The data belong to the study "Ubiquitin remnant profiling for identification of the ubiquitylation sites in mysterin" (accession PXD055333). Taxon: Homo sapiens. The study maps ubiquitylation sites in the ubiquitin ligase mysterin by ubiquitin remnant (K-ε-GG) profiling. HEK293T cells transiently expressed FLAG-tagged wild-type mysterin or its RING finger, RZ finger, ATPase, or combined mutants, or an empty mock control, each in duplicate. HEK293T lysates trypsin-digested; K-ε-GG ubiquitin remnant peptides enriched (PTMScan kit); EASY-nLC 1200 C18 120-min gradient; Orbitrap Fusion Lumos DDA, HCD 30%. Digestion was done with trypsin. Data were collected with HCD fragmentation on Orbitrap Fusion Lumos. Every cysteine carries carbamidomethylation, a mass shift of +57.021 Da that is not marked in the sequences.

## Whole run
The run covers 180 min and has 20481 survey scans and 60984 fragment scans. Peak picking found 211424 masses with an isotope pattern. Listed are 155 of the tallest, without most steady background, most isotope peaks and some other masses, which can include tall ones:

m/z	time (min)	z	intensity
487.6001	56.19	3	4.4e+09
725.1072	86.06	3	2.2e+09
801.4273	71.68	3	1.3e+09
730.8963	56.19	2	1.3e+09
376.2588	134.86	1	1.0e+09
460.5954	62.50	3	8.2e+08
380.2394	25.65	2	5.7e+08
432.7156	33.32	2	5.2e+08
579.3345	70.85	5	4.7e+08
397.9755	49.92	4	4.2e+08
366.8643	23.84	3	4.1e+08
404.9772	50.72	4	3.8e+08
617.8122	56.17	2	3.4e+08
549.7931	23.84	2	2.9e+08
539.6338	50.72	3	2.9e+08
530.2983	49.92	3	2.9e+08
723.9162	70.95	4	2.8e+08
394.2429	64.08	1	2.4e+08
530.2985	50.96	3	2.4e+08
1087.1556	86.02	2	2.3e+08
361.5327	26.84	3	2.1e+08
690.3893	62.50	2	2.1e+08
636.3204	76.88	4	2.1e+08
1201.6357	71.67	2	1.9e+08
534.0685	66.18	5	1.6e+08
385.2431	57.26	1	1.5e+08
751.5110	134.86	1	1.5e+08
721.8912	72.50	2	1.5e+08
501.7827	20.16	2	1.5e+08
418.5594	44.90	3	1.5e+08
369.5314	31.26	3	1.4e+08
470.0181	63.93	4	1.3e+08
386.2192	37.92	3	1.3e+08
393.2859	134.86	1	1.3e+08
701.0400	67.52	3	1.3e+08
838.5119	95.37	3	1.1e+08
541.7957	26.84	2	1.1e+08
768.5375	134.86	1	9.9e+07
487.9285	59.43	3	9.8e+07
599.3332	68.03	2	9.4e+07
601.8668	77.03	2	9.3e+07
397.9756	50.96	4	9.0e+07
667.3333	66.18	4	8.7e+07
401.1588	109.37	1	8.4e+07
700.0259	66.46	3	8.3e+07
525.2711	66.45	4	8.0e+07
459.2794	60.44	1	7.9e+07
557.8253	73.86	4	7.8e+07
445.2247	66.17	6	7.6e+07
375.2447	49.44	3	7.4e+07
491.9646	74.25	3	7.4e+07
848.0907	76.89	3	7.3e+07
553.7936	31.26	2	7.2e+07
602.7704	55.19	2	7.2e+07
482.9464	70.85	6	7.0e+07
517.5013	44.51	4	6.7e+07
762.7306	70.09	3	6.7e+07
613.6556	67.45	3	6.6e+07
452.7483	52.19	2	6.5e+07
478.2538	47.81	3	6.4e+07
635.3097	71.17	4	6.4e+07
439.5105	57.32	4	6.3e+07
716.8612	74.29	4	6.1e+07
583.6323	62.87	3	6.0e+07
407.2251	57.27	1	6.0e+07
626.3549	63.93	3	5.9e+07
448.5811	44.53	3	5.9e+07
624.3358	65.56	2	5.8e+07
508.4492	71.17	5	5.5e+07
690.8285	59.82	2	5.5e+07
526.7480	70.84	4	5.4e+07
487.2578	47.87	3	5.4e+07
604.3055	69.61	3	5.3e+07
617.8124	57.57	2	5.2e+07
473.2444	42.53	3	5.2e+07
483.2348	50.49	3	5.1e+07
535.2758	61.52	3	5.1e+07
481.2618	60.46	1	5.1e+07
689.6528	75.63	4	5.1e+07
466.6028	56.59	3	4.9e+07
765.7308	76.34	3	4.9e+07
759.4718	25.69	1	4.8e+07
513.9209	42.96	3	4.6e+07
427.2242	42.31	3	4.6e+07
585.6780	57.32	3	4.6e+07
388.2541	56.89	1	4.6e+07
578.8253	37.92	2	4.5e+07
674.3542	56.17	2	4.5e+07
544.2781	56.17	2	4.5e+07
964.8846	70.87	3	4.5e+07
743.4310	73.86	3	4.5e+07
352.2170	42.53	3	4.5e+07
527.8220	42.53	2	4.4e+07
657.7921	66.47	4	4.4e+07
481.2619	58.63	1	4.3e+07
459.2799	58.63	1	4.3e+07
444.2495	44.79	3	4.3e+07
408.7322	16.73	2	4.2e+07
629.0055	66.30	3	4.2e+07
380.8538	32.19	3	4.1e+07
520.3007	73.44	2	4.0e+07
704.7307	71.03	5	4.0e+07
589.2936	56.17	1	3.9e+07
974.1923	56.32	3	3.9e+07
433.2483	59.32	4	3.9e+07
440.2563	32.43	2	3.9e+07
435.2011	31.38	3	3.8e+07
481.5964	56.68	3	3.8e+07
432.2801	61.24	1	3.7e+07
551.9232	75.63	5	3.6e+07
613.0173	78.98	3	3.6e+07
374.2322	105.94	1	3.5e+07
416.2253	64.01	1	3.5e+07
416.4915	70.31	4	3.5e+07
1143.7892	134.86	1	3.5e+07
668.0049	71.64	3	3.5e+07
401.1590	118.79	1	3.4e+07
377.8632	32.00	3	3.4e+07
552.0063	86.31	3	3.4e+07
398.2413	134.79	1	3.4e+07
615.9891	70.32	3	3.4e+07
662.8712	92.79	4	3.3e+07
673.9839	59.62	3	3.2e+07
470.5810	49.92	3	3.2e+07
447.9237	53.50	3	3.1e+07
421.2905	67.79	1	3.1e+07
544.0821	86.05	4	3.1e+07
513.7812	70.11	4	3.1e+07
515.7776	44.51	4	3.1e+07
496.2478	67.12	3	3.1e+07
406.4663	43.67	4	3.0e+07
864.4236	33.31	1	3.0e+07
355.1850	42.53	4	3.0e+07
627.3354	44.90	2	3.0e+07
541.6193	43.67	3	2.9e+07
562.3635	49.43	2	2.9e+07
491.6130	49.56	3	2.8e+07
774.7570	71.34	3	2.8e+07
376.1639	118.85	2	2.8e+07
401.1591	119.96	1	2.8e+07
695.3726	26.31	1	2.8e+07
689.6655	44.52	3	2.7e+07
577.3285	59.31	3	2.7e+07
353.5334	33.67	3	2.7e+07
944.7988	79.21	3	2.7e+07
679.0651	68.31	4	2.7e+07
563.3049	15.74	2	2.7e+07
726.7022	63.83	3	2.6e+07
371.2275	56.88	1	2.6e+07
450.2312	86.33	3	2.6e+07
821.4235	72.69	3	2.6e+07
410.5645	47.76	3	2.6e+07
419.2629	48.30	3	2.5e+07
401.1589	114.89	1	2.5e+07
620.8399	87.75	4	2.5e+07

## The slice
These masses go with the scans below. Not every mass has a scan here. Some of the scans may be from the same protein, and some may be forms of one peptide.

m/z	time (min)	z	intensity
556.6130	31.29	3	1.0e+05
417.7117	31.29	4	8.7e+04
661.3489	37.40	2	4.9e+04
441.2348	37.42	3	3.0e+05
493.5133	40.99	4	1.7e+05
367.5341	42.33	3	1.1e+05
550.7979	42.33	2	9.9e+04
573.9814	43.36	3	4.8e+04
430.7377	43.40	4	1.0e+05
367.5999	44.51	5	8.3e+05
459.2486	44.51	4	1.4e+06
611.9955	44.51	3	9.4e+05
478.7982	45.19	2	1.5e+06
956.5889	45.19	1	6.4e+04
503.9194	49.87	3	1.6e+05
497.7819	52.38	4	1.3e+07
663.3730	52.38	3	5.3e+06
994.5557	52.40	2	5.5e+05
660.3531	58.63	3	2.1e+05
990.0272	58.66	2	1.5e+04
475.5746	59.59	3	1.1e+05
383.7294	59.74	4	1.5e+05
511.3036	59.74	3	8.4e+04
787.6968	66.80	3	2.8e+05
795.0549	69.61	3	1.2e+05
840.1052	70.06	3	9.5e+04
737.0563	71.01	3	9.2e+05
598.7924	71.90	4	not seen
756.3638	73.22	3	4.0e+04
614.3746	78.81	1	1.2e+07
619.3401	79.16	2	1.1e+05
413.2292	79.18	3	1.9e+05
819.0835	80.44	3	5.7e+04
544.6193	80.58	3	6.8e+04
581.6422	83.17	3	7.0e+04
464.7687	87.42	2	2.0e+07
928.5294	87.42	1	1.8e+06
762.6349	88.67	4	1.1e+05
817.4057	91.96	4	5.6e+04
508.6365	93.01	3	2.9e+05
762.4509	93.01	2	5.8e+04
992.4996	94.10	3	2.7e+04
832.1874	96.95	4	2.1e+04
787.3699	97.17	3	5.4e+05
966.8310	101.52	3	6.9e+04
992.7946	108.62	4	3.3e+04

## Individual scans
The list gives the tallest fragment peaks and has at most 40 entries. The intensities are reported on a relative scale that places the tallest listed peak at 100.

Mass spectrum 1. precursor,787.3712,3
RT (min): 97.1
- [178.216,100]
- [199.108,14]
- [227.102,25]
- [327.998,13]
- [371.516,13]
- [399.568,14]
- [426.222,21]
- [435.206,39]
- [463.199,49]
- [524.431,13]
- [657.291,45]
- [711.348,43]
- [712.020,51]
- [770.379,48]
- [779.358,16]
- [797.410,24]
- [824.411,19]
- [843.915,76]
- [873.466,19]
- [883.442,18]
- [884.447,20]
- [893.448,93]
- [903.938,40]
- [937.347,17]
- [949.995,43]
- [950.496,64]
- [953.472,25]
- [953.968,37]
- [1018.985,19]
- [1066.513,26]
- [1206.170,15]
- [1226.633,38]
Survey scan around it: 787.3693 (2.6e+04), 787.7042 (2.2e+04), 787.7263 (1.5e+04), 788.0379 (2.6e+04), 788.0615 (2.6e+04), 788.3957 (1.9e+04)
Peak assignments: y4 (426.222) | y6 (657.291) | y7 (770.379) | y8 (883.442) | y10 (1226.633) | y14++ (903.938) | y15++ (953.472) | y17++ (1066.513) | y17+++ (711.348) | y8 M+1 (884.447) | y15++ M+1 (953.968)
Hits: {"[+42.0106]-ADPEVCCFITK[+114.0429]ILCAHGGR": "probable"}
Source protein: Zinc finger CCCH-type antiviral protein 1 (ZC3HAV1, Q7Z2W4)

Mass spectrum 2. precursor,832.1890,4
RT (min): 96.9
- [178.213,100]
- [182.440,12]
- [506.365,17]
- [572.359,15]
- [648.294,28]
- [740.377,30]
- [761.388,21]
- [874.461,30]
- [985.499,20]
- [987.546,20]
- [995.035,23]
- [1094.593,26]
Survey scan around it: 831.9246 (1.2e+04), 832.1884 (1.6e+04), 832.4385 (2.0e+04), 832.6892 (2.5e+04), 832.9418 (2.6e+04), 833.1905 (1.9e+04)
Peak assignments: y5 (648.294) | y7 (874.461) | y8 (987.546) | y17++ (1094.593) | b7 (740.377)
Hits: {"LASHSMLPSDVSILYHMK[+114.0429]TLLLLQDTER": "uncertain"}
Source protein: Glutamate-rich protein 1 (ERICH1, Q86X53), if the peptide is right

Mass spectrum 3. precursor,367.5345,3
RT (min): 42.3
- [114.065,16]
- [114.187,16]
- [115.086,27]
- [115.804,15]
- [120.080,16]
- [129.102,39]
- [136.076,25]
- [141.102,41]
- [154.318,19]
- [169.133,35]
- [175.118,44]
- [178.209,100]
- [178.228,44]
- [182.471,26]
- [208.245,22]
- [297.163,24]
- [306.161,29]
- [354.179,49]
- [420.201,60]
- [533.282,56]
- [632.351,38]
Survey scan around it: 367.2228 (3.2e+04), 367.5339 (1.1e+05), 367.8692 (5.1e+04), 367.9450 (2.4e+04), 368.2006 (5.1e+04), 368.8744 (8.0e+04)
Peak assignments: y1 (175.118) | y2 (306.161) | y3 (420.201) | y4 (533.282) | y5 (632.351) | b2-H2O (354.179)
Hits: {"EK[+114.0429]PVLNMR": "secure"}
Source protein: Chromatin assembly factor 1 subunit B (CHAF1B, Q13112)

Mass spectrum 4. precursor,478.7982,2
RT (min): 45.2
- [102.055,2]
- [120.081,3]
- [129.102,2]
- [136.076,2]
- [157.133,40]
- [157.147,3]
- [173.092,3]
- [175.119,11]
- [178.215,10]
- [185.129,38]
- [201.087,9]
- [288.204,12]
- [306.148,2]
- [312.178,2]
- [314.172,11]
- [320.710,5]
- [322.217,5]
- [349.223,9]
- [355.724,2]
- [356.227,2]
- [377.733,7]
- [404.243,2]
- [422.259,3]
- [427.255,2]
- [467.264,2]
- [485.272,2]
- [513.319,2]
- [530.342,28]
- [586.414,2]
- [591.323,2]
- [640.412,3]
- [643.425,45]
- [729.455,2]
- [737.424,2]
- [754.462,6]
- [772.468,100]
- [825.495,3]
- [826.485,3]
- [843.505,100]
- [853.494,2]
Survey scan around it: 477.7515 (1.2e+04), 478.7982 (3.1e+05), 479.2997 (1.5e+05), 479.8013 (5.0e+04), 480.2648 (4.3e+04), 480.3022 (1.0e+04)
Peak assignments: y1 (175.119) | y2 (288.204) | y3 (530.342) | y4 (643.425) | y4++ (322.217) | y5 (772.468) | y6 (843.505) | y6++ (422.259) | b2 (185.129) | b3 (314.172) | b4 (427.255) | y3-NH3 (513.319) | y5-H2O (754.462) | y5-H2O++ (377.733) | y6-H2O (825.495) | y6-NH3 (826.485) | a2 (157.133) | internal AE-CO (173.092) | internal AE (201.087) | internal LK[+114.0429] (356.227) | internal ELK[+114.0429]-H2O (467.264) | internal ELK[+114.0429] (485.272) | immonium E (102.055)
Hits: {"IAELK[+114.0429]LR": "secure"}
Source protein: Small glutamine-rich tetratricopeptide repeat-containing protein alpha (SGTA, O43765)

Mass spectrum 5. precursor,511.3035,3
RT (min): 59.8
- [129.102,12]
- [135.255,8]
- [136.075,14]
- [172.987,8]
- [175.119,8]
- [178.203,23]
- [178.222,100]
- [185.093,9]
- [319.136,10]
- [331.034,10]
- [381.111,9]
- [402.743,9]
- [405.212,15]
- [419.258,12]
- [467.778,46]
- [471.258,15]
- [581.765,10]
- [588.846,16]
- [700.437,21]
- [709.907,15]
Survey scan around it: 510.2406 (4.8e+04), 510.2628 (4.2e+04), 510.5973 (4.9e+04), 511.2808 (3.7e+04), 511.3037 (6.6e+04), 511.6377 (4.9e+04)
Peak assignments: y1 (175.119) | y6 (700.437) | y7++ (419.258) | y8++ (467.778) | y10++ (588.846) | y11++ (709.907)
Hits: {"LK[+114.0429]LEPHEGLLLR": "secure"}
Source protein: Amino acid transporter heavy chain SLC3A2 (SLC3A2, P08195)

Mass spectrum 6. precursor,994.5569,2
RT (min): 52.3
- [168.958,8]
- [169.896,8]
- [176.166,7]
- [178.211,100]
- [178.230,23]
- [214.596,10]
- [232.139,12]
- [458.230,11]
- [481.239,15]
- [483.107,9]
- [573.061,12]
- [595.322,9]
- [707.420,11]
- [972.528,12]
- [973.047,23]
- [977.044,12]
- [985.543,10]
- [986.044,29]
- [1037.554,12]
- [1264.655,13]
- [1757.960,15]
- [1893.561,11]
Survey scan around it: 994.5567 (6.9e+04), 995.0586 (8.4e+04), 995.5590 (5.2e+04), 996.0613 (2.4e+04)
Peak assignments: y2 (232.139) | y4 (458.230) | b4 (481.239) | b6 (707.420) | y8-NH3 (1037.554) | y10-NH3 (1264.655) | prec-H2O++ (985.543) | prec-NH3++ (986.044)
Hits: {"[+42.0106]-SHTILLVQPTK[+114.0429]RPEGR": "probable"}
Source protein: Enhancer of rudimentary homolog (ERH, P84090)

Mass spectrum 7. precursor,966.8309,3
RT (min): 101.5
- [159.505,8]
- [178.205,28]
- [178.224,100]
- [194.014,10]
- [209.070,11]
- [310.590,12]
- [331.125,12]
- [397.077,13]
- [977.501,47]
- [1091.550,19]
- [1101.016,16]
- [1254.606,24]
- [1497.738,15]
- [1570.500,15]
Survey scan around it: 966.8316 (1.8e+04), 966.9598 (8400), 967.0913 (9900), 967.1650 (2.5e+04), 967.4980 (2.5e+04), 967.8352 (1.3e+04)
Peak assignments: y9 (977.501) | y10 (1091.550) | y11 (1254.606) | y13-NH3 (1497.738)
Hits: {"SLNQSLAEWK[+114.0429]LFIYNPTTGEFLGR": "uncertain"}
Source protein: Sodium/potassium-transporting ATPase subunit beta-3 (ATP1B3, P54709), if the peptide is right

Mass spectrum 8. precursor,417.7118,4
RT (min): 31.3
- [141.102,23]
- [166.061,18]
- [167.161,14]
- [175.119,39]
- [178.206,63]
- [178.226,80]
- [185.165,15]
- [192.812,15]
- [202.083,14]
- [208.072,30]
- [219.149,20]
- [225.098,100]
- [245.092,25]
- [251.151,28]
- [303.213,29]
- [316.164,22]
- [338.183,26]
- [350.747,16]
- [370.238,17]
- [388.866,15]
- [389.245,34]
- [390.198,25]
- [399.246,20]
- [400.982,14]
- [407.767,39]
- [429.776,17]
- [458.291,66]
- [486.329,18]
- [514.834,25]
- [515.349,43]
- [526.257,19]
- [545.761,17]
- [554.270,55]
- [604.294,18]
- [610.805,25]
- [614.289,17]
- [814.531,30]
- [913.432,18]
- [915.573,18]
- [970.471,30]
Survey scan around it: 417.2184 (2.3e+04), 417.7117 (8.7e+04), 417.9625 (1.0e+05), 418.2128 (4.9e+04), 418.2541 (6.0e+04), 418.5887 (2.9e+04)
Peak assignments: y3 (390.198) | y5 (614.289) | y7 (970.471) | y8++ (554.270) | y9++ (610.805) | b2 (202.083) | y8-NH3++ (545.761)
Hits: {"SNFVLHNK[+114.0429]SHNEK": "secure"}
Source protein: Zinc finger protein 460 (ZNF460, Q14592)

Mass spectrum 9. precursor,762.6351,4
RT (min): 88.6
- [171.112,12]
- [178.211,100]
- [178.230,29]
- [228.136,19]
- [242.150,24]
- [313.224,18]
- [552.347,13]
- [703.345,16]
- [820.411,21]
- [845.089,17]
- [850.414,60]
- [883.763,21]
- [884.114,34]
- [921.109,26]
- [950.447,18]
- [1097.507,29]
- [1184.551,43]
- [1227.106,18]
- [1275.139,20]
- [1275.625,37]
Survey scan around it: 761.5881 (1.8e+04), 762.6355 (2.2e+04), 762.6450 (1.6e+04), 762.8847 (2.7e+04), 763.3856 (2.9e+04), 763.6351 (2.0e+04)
Peak assignments: none made
Hits: unassigned

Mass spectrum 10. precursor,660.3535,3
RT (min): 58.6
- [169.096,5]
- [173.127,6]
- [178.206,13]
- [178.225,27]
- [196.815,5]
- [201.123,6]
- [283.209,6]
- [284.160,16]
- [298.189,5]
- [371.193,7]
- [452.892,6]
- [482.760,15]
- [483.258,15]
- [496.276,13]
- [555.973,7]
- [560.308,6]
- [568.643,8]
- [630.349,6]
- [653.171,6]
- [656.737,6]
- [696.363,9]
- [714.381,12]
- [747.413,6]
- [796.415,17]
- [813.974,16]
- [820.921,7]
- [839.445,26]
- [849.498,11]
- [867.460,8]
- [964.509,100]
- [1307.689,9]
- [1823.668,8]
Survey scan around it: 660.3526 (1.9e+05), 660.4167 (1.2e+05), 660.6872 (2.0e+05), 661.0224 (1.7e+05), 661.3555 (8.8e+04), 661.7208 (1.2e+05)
Peak assignments: y4 (496.276) | y7 (796.415) | y8 (867.460) | y9 (964.509) | y9++ (482.760) | y11 (1307.689) | y13++ (747.413) | y15++ (839.445) | b2 (201.123) | b3-H2O (284.160) | a2 (173.127) | internal PA (169.096) | internal PSSV (371.193) | internal PSSVTK[+114.0429] (714.381) | y9++ M+1 (483.258)
Hits: {"LSTPSSVTK[+114.0429]PANSVFTTK": "probable"}
Source protein: Zinc finger CCCH-type antiviral protein 1 (ZC3HAV1, Q7Z2W4)

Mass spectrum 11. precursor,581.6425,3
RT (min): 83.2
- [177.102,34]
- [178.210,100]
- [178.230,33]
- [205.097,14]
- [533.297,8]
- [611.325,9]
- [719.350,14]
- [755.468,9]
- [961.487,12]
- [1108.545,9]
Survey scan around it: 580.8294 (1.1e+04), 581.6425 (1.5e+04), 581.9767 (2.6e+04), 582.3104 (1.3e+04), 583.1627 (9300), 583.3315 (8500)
Peak assignments: y5 (533.297) | y7 (719.350) | y8 (961.487) | y9 (1108.545) | y10++ (611.325) | b2 (205.097) | a2 (177.102)
Hits: {"GFGFILFK[+114.0429]DAASVEK": "probable"}
Source protein: Heterogeneous nuclear ribonucleoprotein A/B (HNRNPAB, Q99729)

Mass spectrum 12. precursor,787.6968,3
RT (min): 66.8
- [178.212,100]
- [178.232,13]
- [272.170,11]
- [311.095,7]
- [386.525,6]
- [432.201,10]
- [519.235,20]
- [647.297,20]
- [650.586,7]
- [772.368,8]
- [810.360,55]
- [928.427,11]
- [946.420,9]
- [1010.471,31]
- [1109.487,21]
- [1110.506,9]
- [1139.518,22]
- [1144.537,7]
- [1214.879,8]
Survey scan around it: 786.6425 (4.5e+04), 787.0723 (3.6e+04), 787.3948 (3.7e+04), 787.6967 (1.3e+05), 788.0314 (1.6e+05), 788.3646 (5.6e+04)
Peak assignments: y2 (272.170) | y3 (432.201) | y4 (519.235) | y5 (647.297) | y6 (810.360) | y8 (1010.471) | y9 (1139.518) | b6 (772.368) | b8 (946.420) | b9 (1109.487) | b8-H2O (928.427)
Hits: {"K[+114.0429]NSNVDSSYLESLYQSCPR": "secure"}
Source protein: Zinc finger CCCH-type antiviral protein 1 (ZC3HAV1, Q7Z2W4)

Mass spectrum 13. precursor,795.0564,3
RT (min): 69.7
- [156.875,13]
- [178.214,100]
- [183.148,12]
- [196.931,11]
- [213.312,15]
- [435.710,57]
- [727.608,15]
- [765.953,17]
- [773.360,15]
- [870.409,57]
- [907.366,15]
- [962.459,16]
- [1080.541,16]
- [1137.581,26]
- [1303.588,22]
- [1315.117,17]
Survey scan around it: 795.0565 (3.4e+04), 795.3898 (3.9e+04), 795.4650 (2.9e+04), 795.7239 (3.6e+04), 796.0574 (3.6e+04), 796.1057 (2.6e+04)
Peak assignments: y6 (773.360) | y7 (870.409) | y7++ (435.710) | y9 (1080.541) | y10 (1137.581) | b12 (1303.588)
Hits: {"GK[+114.0429]TSLDTSNDLGPLPPGWEER": "uncertain"}
Source protein: E3 ubiquitin-protein ligase NEDD4 (NEDD4, P46934), if the peptide is right

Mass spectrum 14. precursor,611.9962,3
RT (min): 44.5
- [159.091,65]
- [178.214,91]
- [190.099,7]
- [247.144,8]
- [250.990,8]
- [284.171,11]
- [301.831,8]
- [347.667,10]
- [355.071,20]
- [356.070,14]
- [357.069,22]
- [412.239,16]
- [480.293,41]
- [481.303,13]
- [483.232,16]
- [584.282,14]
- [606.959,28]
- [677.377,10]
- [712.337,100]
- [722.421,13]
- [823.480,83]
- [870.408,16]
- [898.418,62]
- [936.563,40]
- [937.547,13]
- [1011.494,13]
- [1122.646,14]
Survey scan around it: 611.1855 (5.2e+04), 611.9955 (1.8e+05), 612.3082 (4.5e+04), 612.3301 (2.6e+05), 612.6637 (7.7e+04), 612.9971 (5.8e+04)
Peak assignments: y2 (284.171) | y4 (480.293) | y6 (823.480) | y6++ (412.239) | y7 (936.563) | y8 (1122.646) | b4 (483.232) | b5 (584.282) | b6 (712.337) | b7 (898.418) | b8 (1011.494) | b6-H2O++ (347.667) | immonium W (159.091)
Hits: {"RNPDTQWITK[+114.0429]PVHK": "secure"}
Source protein: Large ribosomal subunit protein eL15 (RPL15, P61313)

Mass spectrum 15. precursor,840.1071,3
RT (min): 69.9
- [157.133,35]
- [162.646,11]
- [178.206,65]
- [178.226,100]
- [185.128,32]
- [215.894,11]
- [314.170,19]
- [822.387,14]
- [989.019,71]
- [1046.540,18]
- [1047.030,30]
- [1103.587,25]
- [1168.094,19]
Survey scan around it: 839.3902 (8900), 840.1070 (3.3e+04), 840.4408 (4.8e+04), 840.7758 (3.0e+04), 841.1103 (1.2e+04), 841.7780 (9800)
Peak assignments: y16++ (989.019) | y17++ (1046.540) | b2 (185.128) | b3 (314.170) | a2 (157.133)
Hits: {"ALELDPDNETYK[+114.0429]SNLKIAELK": "outside chance", "ALELDPDNETYKSNLK[+114.0429]IAELK": "outside chance"}
Source protein: Small glutamine-rich tetratricopeptide repeat-containing protein alpha (SGTA, O43765), if the peptide is right

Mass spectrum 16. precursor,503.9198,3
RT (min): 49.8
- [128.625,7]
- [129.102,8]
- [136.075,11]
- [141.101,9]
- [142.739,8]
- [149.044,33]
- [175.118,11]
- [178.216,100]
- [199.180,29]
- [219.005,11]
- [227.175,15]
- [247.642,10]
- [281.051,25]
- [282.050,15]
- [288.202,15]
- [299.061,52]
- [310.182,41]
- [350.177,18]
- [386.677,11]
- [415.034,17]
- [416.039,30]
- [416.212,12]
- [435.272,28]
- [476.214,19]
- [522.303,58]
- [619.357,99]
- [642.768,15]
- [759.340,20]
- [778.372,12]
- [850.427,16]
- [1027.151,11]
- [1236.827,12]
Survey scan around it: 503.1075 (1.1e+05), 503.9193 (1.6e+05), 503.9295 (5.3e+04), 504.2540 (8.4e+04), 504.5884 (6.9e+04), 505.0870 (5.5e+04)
Peak assignments: y1 (175.118) | y2 (288.202) | y3 (435.272) | y4 (522.303) | y5 (619.357) | y5++ (310.182) | b6-H2O (759.340) | immonium Y (136.075)
Hits: {"QAK[+114.0429]GYDNPSFLR": "probable"}
Source protein: Palmitoyltransferase ZDHHC17 (ZDHHC17, Q8IUH5)

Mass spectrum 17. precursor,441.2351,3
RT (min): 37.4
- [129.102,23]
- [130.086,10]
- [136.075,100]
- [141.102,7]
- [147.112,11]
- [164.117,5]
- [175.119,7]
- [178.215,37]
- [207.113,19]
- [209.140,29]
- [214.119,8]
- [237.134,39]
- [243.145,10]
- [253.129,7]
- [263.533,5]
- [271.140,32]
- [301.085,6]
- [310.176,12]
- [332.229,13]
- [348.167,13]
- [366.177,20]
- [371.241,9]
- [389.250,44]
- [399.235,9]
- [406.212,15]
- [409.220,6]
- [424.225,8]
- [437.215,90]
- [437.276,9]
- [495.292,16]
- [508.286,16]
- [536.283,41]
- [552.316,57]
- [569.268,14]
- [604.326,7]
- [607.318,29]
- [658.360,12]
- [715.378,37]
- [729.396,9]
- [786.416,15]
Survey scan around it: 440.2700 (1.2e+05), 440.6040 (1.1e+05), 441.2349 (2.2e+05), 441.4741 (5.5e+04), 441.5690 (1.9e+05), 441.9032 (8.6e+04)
Peak assignments: y1 (147.112) | y2 (389.250) | y3 (552.316) | y4 (715.378) | y5 (786.416) | b2 (237.134) | b3 (366.177) | b4 (437.215) | b5 (536.283) | b6 (607.318) | y1-H2O (129.102) | y1-NH3 (130.086) | y2-H2O (371.241) | b3-H2O (348.167) | a2 (209.140) | a4 (409.220) | a5 (508.286) | internal YK[+114.0429] (406.212) | immonium Y (136.075)
Hits: {"HVEAVAYYK[+114.0429]K": "secure"}
Source protein: Small glutamine-rich tetratricopeptide repeat-containing protein alpha (SGTA, O43765)

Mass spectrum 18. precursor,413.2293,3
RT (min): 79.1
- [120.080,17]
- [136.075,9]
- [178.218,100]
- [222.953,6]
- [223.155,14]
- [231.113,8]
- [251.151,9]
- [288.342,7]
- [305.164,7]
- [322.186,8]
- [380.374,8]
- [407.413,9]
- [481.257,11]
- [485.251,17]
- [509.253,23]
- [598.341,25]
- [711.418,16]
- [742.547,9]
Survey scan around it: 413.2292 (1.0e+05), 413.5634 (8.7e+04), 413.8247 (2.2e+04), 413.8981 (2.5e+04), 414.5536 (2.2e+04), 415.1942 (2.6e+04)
Peak assignments: y2 (322.186) | y3 (485.251) | y4 (598.341) | y5 (711.418) | y2-NH3 (305.164) | b4-H2O (509.253) | immonium F (120.080) | immonium Y (136.075)
Hits: {"EFIHILYFR": "secure"}
Source protein: Actin-related protein 10 (ACTR10, Q9NZ32)

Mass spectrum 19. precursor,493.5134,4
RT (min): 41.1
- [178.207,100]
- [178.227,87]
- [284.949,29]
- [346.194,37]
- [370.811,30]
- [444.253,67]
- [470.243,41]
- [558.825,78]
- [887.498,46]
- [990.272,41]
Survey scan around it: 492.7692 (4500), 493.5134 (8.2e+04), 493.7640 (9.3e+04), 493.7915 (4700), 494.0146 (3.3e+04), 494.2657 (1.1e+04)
Peak assignments: y4++ (346.194) | y6 (887.498) | y6++ (444.253) | y8++ (558.825)
Hits: {"NPDTQWITKPVHK[+114.0429]HR": "uncertain"}
Source protein: Large ribosomal subunit protein eL15 (RPL15, P61313), if the peptide is right

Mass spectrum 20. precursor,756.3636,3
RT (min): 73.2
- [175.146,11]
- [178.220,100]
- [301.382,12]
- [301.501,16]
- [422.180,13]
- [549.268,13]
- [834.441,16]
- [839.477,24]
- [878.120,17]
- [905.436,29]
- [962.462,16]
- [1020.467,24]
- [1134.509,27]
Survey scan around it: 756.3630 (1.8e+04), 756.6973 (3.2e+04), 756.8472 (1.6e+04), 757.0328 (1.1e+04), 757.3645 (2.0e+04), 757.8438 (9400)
Peak assignments: y4 (549.268) | y8 (905.436) | y9 (1020.467) | y10 (1134.509) | b7 (839.477)
Hits: {"GNQK[+114.0429]LIAMYNDGAEVWDTK": "probable"}
Source protein: WD repeat-containing protein 11 (WDR11, Q9BZH6)

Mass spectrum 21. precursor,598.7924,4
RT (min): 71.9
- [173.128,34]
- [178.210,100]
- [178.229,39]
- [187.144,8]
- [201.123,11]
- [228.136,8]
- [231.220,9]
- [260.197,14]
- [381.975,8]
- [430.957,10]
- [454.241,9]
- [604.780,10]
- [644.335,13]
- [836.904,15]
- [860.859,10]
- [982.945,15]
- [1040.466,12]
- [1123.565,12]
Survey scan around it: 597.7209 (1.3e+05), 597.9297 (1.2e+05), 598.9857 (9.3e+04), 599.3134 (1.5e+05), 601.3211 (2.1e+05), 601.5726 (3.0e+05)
Peak assignments: y2 (260.197) | y7++ (454.241) | y9 (1123.565) | y12++ (836.904) | y14++ (982.945) | b2 (201.123) | a2 (173.128)
Hits: {"LSLNYECFK[+114.0429]TDFKEQDIK": "probable"}
Source protein: E3 ubiquitin-protein ligase listerin (LTN1, O94822)

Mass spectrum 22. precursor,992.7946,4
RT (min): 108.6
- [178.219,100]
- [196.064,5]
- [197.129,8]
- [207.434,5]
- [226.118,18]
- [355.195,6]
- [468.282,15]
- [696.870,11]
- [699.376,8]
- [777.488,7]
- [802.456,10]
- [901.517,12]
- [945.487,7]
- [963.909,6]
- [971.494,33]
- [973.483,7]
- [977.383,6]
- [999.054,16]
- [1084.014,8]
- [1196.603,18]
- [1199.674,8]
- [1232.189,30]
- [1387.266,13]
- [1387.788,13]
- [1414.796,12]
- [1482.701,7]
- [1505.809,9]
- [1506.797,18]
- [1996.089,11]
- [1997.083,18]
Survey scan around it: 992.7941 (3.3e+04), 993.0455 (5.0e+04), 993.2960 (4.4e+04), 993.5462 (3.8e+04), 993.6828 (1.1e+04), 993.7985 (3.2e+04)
Peak assignments: y6 (802.456) | y7 (901.517) | y10 (1199.674) | y12 (1414.796) | y17 (1996.089) | y22++ (1232.189) | b7 (699.376) | b10 (971.494) | b12 (1196.603) | b14++ (696.870) | b15 (1505.809) | internal PASVI (468.282) | y17 M+1 (1997.083)
Hits: {"DRGSGLLGSQPQPVIPASVIPEELISQAQVVLQGK[+114.0429]SR": "probable"}
Source protein: E3 ubiquitin-protein ligase UBR5 (UBR5, O95071)

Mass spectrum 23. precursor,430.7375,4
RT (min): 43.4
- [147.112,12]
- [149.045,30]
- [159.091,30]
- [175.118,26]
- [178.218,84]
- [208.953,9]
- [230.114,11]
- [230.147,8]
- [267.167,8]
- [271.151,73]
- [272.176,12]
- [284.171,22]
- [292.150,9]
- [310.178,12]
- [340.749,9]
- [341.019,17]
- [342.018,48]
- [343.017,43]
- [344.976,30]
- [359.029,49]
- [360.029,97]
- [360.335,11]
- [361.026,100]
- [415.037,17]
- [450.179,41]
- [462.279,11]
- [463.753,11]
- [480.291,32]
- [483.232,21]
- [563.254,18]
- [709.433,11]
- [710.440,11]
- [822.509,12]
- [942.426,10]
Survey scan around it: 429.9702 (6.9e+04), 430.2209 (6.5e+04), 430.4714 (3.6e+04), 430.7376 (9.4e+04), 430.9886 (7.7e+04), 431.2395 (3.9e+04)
Against scan 14, the neutral mass is about 114.05 Da lighter. The peaks in common include that scan's b4, y2 and y4. Shifted by that mass: scan 14's y6 to 709.433, y7 to 822.509.
Peak assignments: y1 (147.112) | y2 (284.171) | y4 (480.291) | y6 (709.433) | y7 (822.509) | b2 (271.151) | b4 (483.232) | y4-H2O (462.279) | immonium W (159.091)
Hits: {"RNPDTQWITKPVHK": "secure"}
Source protein: Large ribosomal subunit protein eL15 (RPL15, P61313)

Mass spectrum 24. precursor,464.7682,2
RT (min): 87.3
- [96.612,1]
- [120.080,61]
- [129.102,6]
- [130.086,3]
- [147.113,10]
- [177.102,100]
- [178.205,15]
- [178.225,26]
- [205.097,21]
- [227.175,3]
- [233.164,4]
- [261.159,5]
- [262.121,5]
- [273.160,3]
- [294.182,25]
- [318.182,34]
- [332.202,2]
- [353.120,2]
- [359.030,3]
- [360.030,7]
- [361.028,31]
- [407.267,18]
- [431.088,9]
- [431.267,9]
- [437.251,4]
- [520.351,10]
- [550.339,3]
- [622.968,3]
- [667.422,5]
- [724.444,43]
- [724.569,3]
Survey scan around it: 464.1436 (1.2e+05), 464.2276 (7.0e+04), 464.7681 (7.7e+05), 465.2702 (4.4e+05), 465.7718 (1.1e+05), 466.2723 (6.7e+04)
Peak assignments: y1 (147.113) | y2 (294.182) | y3 (407.267) | y4 (520.351) | y5 (667.422) | y6 (724.444) | b2 (205.097) | b3 (262.121) | y1-H2O (129.102) | y1-NH3 (130.086) | a2 (177.102) | internal IL (227.175) | internal FI-CO (233.164) | internal FI (261.159) | internal GFI (318.182) | internal GFIL (431.267) | immonium F (120.080)
Hits: {"GFGFILFK": "secure"}
Source protein: Heterogeneous nuclear ribonucleoprotein A/B (HNRNPAB, Q99729)

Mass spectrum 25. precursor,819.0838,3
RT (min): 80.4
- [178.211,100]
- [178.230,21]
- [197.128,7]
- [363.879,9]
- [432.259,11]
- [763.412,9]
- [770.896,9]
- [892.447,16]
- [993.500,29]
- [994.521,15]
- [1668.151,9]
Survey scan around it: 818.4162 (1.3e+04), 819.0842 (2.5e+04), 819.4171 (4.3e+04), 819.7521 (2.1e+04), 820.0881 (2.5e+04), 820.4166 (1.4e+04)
Peak assignments: y4 (432.259) | y7 (763.412) | y8 (892.447) | y9 (993.500)
Hits: {"TTK[+114.0429]ESLAQTSSTITESLMGISR": "uncertain"}
Source protein: Vesicle transport protein SEC20 (BNIP1, Q12981), if the peptide is right

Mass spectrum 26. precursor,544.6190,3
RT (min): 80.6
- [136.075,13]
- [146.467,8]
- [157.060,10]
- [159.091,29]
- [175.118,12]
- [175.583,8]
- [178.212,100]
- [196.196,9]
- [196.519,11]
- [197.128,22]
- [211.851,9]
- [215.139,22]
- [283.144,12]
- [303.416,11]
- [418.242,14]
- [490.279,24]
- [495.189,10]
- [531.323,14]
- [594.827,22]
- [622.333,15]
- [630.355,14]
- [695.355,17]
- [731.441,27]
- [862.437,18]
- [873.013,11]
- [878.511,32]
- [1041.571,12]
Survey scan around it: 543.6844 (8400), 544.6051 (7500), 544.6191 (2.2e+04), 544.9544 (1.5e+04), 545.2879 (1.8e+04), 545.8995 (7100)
Peak assignments: y1 (175.118) | y3 (418.242) | y4 (531.323) | y6 (731.441) | y7 (878.511) | y8 (1041.571) | y9++ (594.827) | y11++ (695.355) | a2 (215.139) | immonium Y (136.075)
Hits: {"ELSNFYFSIIKDR": "secure"}
Source protein: Isoleucine--tRNA ligase, mitochondrial (IARS2, Q9NSE4)

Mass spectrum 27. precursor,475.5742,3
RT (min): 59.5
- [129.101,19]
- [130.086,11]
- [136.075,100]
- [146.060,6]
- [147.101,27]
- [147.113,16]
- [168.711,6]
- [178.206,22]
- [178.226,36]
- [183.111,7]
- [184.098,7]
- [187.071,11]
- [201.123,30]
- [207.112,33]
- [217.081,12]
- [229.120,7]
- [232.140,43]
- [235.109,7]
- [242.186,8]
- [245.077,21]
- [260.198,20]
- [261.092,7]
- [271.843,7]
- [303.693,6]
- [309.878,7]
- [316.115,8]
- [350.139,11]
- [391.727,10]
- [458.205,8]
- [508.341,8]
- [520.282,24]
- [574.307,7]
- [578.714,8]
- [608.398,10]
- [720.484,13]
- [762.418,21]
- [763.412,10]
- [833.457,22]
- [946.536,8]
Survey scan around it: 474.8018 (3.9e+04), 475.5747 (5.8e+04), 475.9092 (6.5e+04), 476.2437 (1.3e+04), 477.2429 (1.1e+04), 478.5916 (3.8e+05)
Peak assignments: y1 (147.113) | y2 (260.198) | y4 (520.282) | y5 (762.418) | y6 (833.457) | y7 (946.536) | b2 (235.109) | b3 (350.139) | y1-H2O (129.101) | y1-NH3 (130.086) | y2-H2O (242.186) | a2 (207.112) | internal AD (187.071) | internal DE-CO (217.081) | internal DE (245.077) | internal ME (261.092) | internal ADE (316.115) | immonium Y (136.075)
Hits: {"YADELAK[+114.0429]MELK": "secure"}
Source protein: Tax1-binding protein 1 (TAX1BP1, Q86VP1)

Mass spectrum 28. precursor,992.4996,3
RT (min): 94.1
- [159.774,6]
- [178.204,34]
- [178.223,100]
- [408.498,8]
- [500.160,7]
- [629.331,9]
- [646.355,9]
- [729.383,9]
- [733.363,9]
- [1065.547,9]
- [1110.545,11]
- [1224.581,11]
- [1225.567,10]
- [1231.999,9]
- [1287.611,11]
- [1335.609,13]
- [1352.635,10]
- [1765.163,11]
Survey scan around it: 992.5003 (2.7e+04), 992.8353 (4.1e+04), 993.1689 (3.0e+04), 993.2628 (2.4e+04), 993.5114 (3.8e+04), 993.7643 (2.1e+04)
Peak assignments: y6 (733.363) | y9 (1110.545) | y10 (1224.581) | y11 (1352.635) | b6 (729.383) | y11-NH3 (1335.609)
Hits: {"TNSK[+114.0429]LAPEVLEDLVQNTEFSEQELK": "uncertain"}
Source protein: Hippocalcin-like protein 4 (HPCAL4, Q9UM19), if the peptide is right

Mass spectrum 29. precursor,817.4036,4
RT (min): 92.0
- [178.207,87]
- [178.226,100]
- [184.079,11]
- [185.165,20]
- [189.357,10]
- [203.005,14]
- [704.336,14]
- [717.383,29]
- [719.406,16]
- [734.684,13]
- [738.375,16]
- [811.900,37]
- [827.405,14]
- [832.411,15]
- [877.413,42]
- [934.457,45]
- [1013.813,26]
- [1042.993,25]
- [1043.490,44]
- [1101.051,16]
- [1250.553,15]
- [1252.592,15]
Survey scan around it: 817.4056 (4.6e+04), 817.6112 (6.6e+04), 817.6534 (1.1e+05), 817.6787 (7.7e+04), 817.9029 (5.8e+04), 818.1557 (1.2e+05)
Peak assignments: y7 (717.383) | y8 (832.411) | y15++ (811.900) | y16++ (877.413) | y19++ (1042.993) | b7 (827.405) | a2 (185.165) | y19++ M+1 (1043.490)
Hits: {"VLQDWNALK[+114.0429]SMIMFGSQENKDPLSASSR": "uncertain"}
Source protein: E3 ubiquitin-protein ligase UBR5 (UBR5, O95071), if the peptide is right

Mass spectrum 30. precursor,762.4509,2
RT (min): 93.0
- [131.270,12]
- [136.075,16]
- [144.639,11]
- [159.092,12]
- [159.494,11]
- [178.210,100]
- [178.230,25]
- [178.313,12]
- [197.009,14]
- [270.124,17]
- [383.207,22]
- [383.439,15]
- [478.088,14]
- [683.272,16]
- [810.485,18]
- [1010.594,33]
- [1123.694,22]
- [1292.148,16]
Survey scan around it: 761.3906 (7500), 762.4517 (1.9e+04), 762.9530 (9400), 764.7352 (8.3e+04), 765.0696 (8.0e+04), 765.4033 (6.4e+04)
Peak assignments: y7 (810.485) | y9 (1010.594) | y10 (1123.694) | b2-H2O (270.124) | b3-H2O (383.207) | immonium W (159.092)
Hits: {"WTLLSLVLSQHVK": "probable"}
Source protein: E3 ubiquitin-protein ligase listerin (LTN1, O94822)

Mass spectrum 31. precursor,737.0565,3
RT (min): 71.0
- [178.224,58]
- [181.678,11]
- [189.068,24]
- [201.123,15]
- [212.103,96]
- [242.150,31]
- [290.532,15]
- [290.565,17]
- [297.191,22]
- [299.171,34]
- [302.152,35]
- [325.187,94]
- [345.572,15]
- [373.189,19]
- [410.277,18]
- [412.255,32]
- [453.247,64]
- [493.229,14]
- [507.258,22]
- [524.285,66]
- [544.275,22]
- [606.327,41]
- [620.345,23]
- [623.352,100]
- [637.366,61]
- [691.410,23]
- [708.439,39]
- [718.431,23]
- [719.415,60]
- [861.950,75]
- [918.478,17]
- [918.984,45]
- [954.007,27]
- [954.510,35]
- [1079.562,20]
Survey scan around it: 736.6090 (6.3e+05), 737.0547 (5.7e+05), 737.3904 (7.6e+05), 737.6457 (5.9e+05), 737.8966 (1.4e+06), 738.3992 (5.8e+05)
Peak assignments: y4 (544.275) | y9 (1079.562) | y14++ (861.950) | y15++ (918.478) | y16++ (954.007) | b2 (189.068) | b3 (302.152) | b4 (373.189) | y15++ M+1 (918.984) | y16++ M+1 (954.510)
Hits: {"MGLALSSLNK[+114.0429]HVEAVAYYK with an M+1 precursor": "probable"}
Source protein: Small glutamine-rich tetratricopeptide repeat-containing protein alpha (SGTA, O43765)

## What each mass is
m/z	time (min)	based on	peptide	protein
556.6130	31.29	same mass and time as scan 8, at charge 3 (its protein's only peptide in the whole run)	SNFVLHNK[+114.0429]SHNEK	ZNF460 (rests on one peptide)
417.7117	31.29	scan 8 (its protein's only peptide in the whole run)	SNFVLHNK[+114.0429]SHNEK	ZNF460 (rests on one peptide)
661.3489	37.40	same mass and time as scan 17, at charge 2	HVEAVAYYK[+114.0429]K	SGTA
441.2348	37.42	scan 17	HVEAVAYYK[+114.0429]K	SGTA
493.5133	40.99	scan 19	NPDTQWITKPVHK[+114.0429]HR (uncertain)	RPL15, if the peptide is right
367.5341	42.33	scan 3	EK[+114.0429]PVLNMR	CHAF1B
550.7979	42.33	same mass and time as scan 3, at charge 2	EK[+114.0429]PVLNMR	CHAF1B
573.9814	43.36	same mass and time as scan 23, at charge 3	RNPDTQWITKPVHK	RPL15
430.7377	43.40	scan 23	RNPDTQWITKPVHK	RPL15
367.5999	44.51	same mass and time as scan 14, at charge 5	RNPDTQWITK[+114.0429]PVHK	RPL15
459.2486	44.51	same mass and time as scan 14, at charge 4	RNPDTQWITK[+114.0429]PVHK	RPL15
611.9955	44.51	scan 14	RNPDTQWITK[+114.0429]PVHK	RPL15
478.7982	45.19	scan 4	IAELK[+114.0429]LR	SGTA
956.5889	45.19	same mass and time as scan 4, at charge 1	IAELK[+114.0429]LR	SGTA
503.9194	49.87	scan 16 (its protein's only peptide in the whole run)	QAK[+114.0429]GYDNPSFLR	ZDHHC17 (rests on one peptide)
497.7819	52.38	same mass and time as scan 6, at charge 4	[+42.0106]-SHTILLVQPTK[+114.0429]RPEGR	ERH
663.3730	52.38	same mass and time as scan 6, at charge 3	[+42.0106]-SHTILLVQPTK[+114.0429]RPEGR	ERH
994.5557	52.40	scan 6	[+42.0106]-SHTILLVQPTK[+114.0429]RPEGR	ERH
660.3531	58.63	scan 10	LSTPSSVTK[+114.0429]PANSVFTTK	ZC3HAV1
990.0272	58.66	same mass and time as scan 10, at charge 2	LSTPSSVTK[+114.0429]PANSVFTTK	ZC3HAV1
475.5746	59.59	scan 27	YADELAK[+114.0429]MELK	TAX1BP1
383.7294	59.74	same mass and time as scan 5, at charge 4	LK[+114.0429]LEPHEGLLLR	SLC3A2
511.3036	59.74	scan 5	LK[+114.0429]LEPHEGLLLR	SLC3A2
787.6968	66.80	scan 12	K[+114.0429]NSNVDSSYLESLYQSCPR	ZC3HAV1
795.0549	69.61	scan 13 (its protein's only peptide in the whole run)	GK[+114.0429]TSLDTSNDLGPLPPGWEER (uncertain)	NEDD4, if the peptide is right (rests on one peptide)
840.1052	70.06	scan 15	ALELDPDNETYK[+114.0429]SNLKIAELK (only a guess)	SGTA, if the peptide is right
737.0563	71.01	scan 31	MGLALSSLNK[+114.0429]HVEAVAYYK with an M+1 precursor	SGTA
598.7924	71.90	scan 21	LSLNYECFK[+114.0429]TDFKEQDIK	LTN1
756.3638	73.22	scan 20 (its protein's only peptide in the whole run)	GNQK[+114.0429]LIAMYNDGAEVWDTK	WDR11 (rests on one peptide)
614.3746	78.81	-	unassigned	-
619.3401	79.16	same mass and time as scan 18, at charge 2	EFIHILYFR	ACTR10
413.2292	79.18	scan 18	EFIHILYFR	ACTR10
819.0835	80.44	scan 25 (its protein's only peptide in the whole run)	TTK[+114.0429]ESLAQTSSTITESLMGISR (uncertain)	BNIP1, if the peptide is right (rests on one peptide)
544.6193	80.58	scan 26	ELSNFYFSIIKDR	IARS2
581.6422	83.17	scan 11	GFGFILFK[+114.0429]DAASVEK	HNRNPAB
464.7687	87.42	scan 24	GFGFILFK	HNRNPAB
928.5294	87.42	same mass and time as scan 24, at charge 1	GFGFILFK	HNRNPAB
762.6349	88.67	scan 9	unassigned	-
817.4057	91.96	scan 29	VLQDWNALK[+114.0429]SMIMFGSQENKDPLSASSR (uncertain)	UBR5, if the peptide is right
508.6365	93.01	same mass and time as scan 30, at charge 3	WTLLSLVLSQHVK	LTN1
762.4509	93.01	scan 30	WTLLSLVLSQHVK	LTN1
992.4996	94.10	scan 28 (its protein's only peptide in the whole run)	TNSK[+114.0429]LAPEVLEDLVQNTEFSEQELK (uncertain)	HPCAL4, if the peptide is right (rests on one peptide)
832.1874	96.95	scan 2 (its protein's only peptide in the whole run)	LASHSMLPSDVSILYHMK[+114.0429]TLLLLQDTER (uncertain)	ERICH1, if the peptide is right (rests on one peptide)
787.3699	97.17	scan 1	[+42.0106]-ADPEVCCFITK[+114.0429]ILCAHGGR	ZC3HAV1
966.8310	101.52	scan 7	SLNQSLAEWK[+114.0429]LFIYNPTTGEFLGR (uncertain)	ATP1B3, if the peptide is right
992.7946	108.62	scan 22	DRGSGLLGSQPQPVIPASVIPEELISQAQVVLQGK[+114.0429]SR	UBR5

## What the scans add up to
- Scans 1, 10 and 12: 3 peptides of Zinc finger CCCH-type antiviral protein 1 (ZC3HAV1, Q7Z2W4). These scans cover residues 2-20, 589-606 and 629-647 of its 902 residues.
- Scans 4, 17 and 31: 3 peptides of Small glutamine-rich tetratricopeptide repeat-containing protein alpha (SGTA, O43765). These scans cover residues 165-184 and 201-207 of its 313 residues. Scan 15 may belong here too.
- Scans 11 and 24: 2 peptides of Heterogeneous nuclear ribonucleoprotein A/B (HNRNPAB, Q99729). These scans cover residues 111-125 of its 332 residues.
- Scans 21 and 30: 2 peptides of E3 ubiquitin-protein ligase listerin (LTN1, O94822). These scans cover residues 771-783 and 975-992 of its 1766 residues.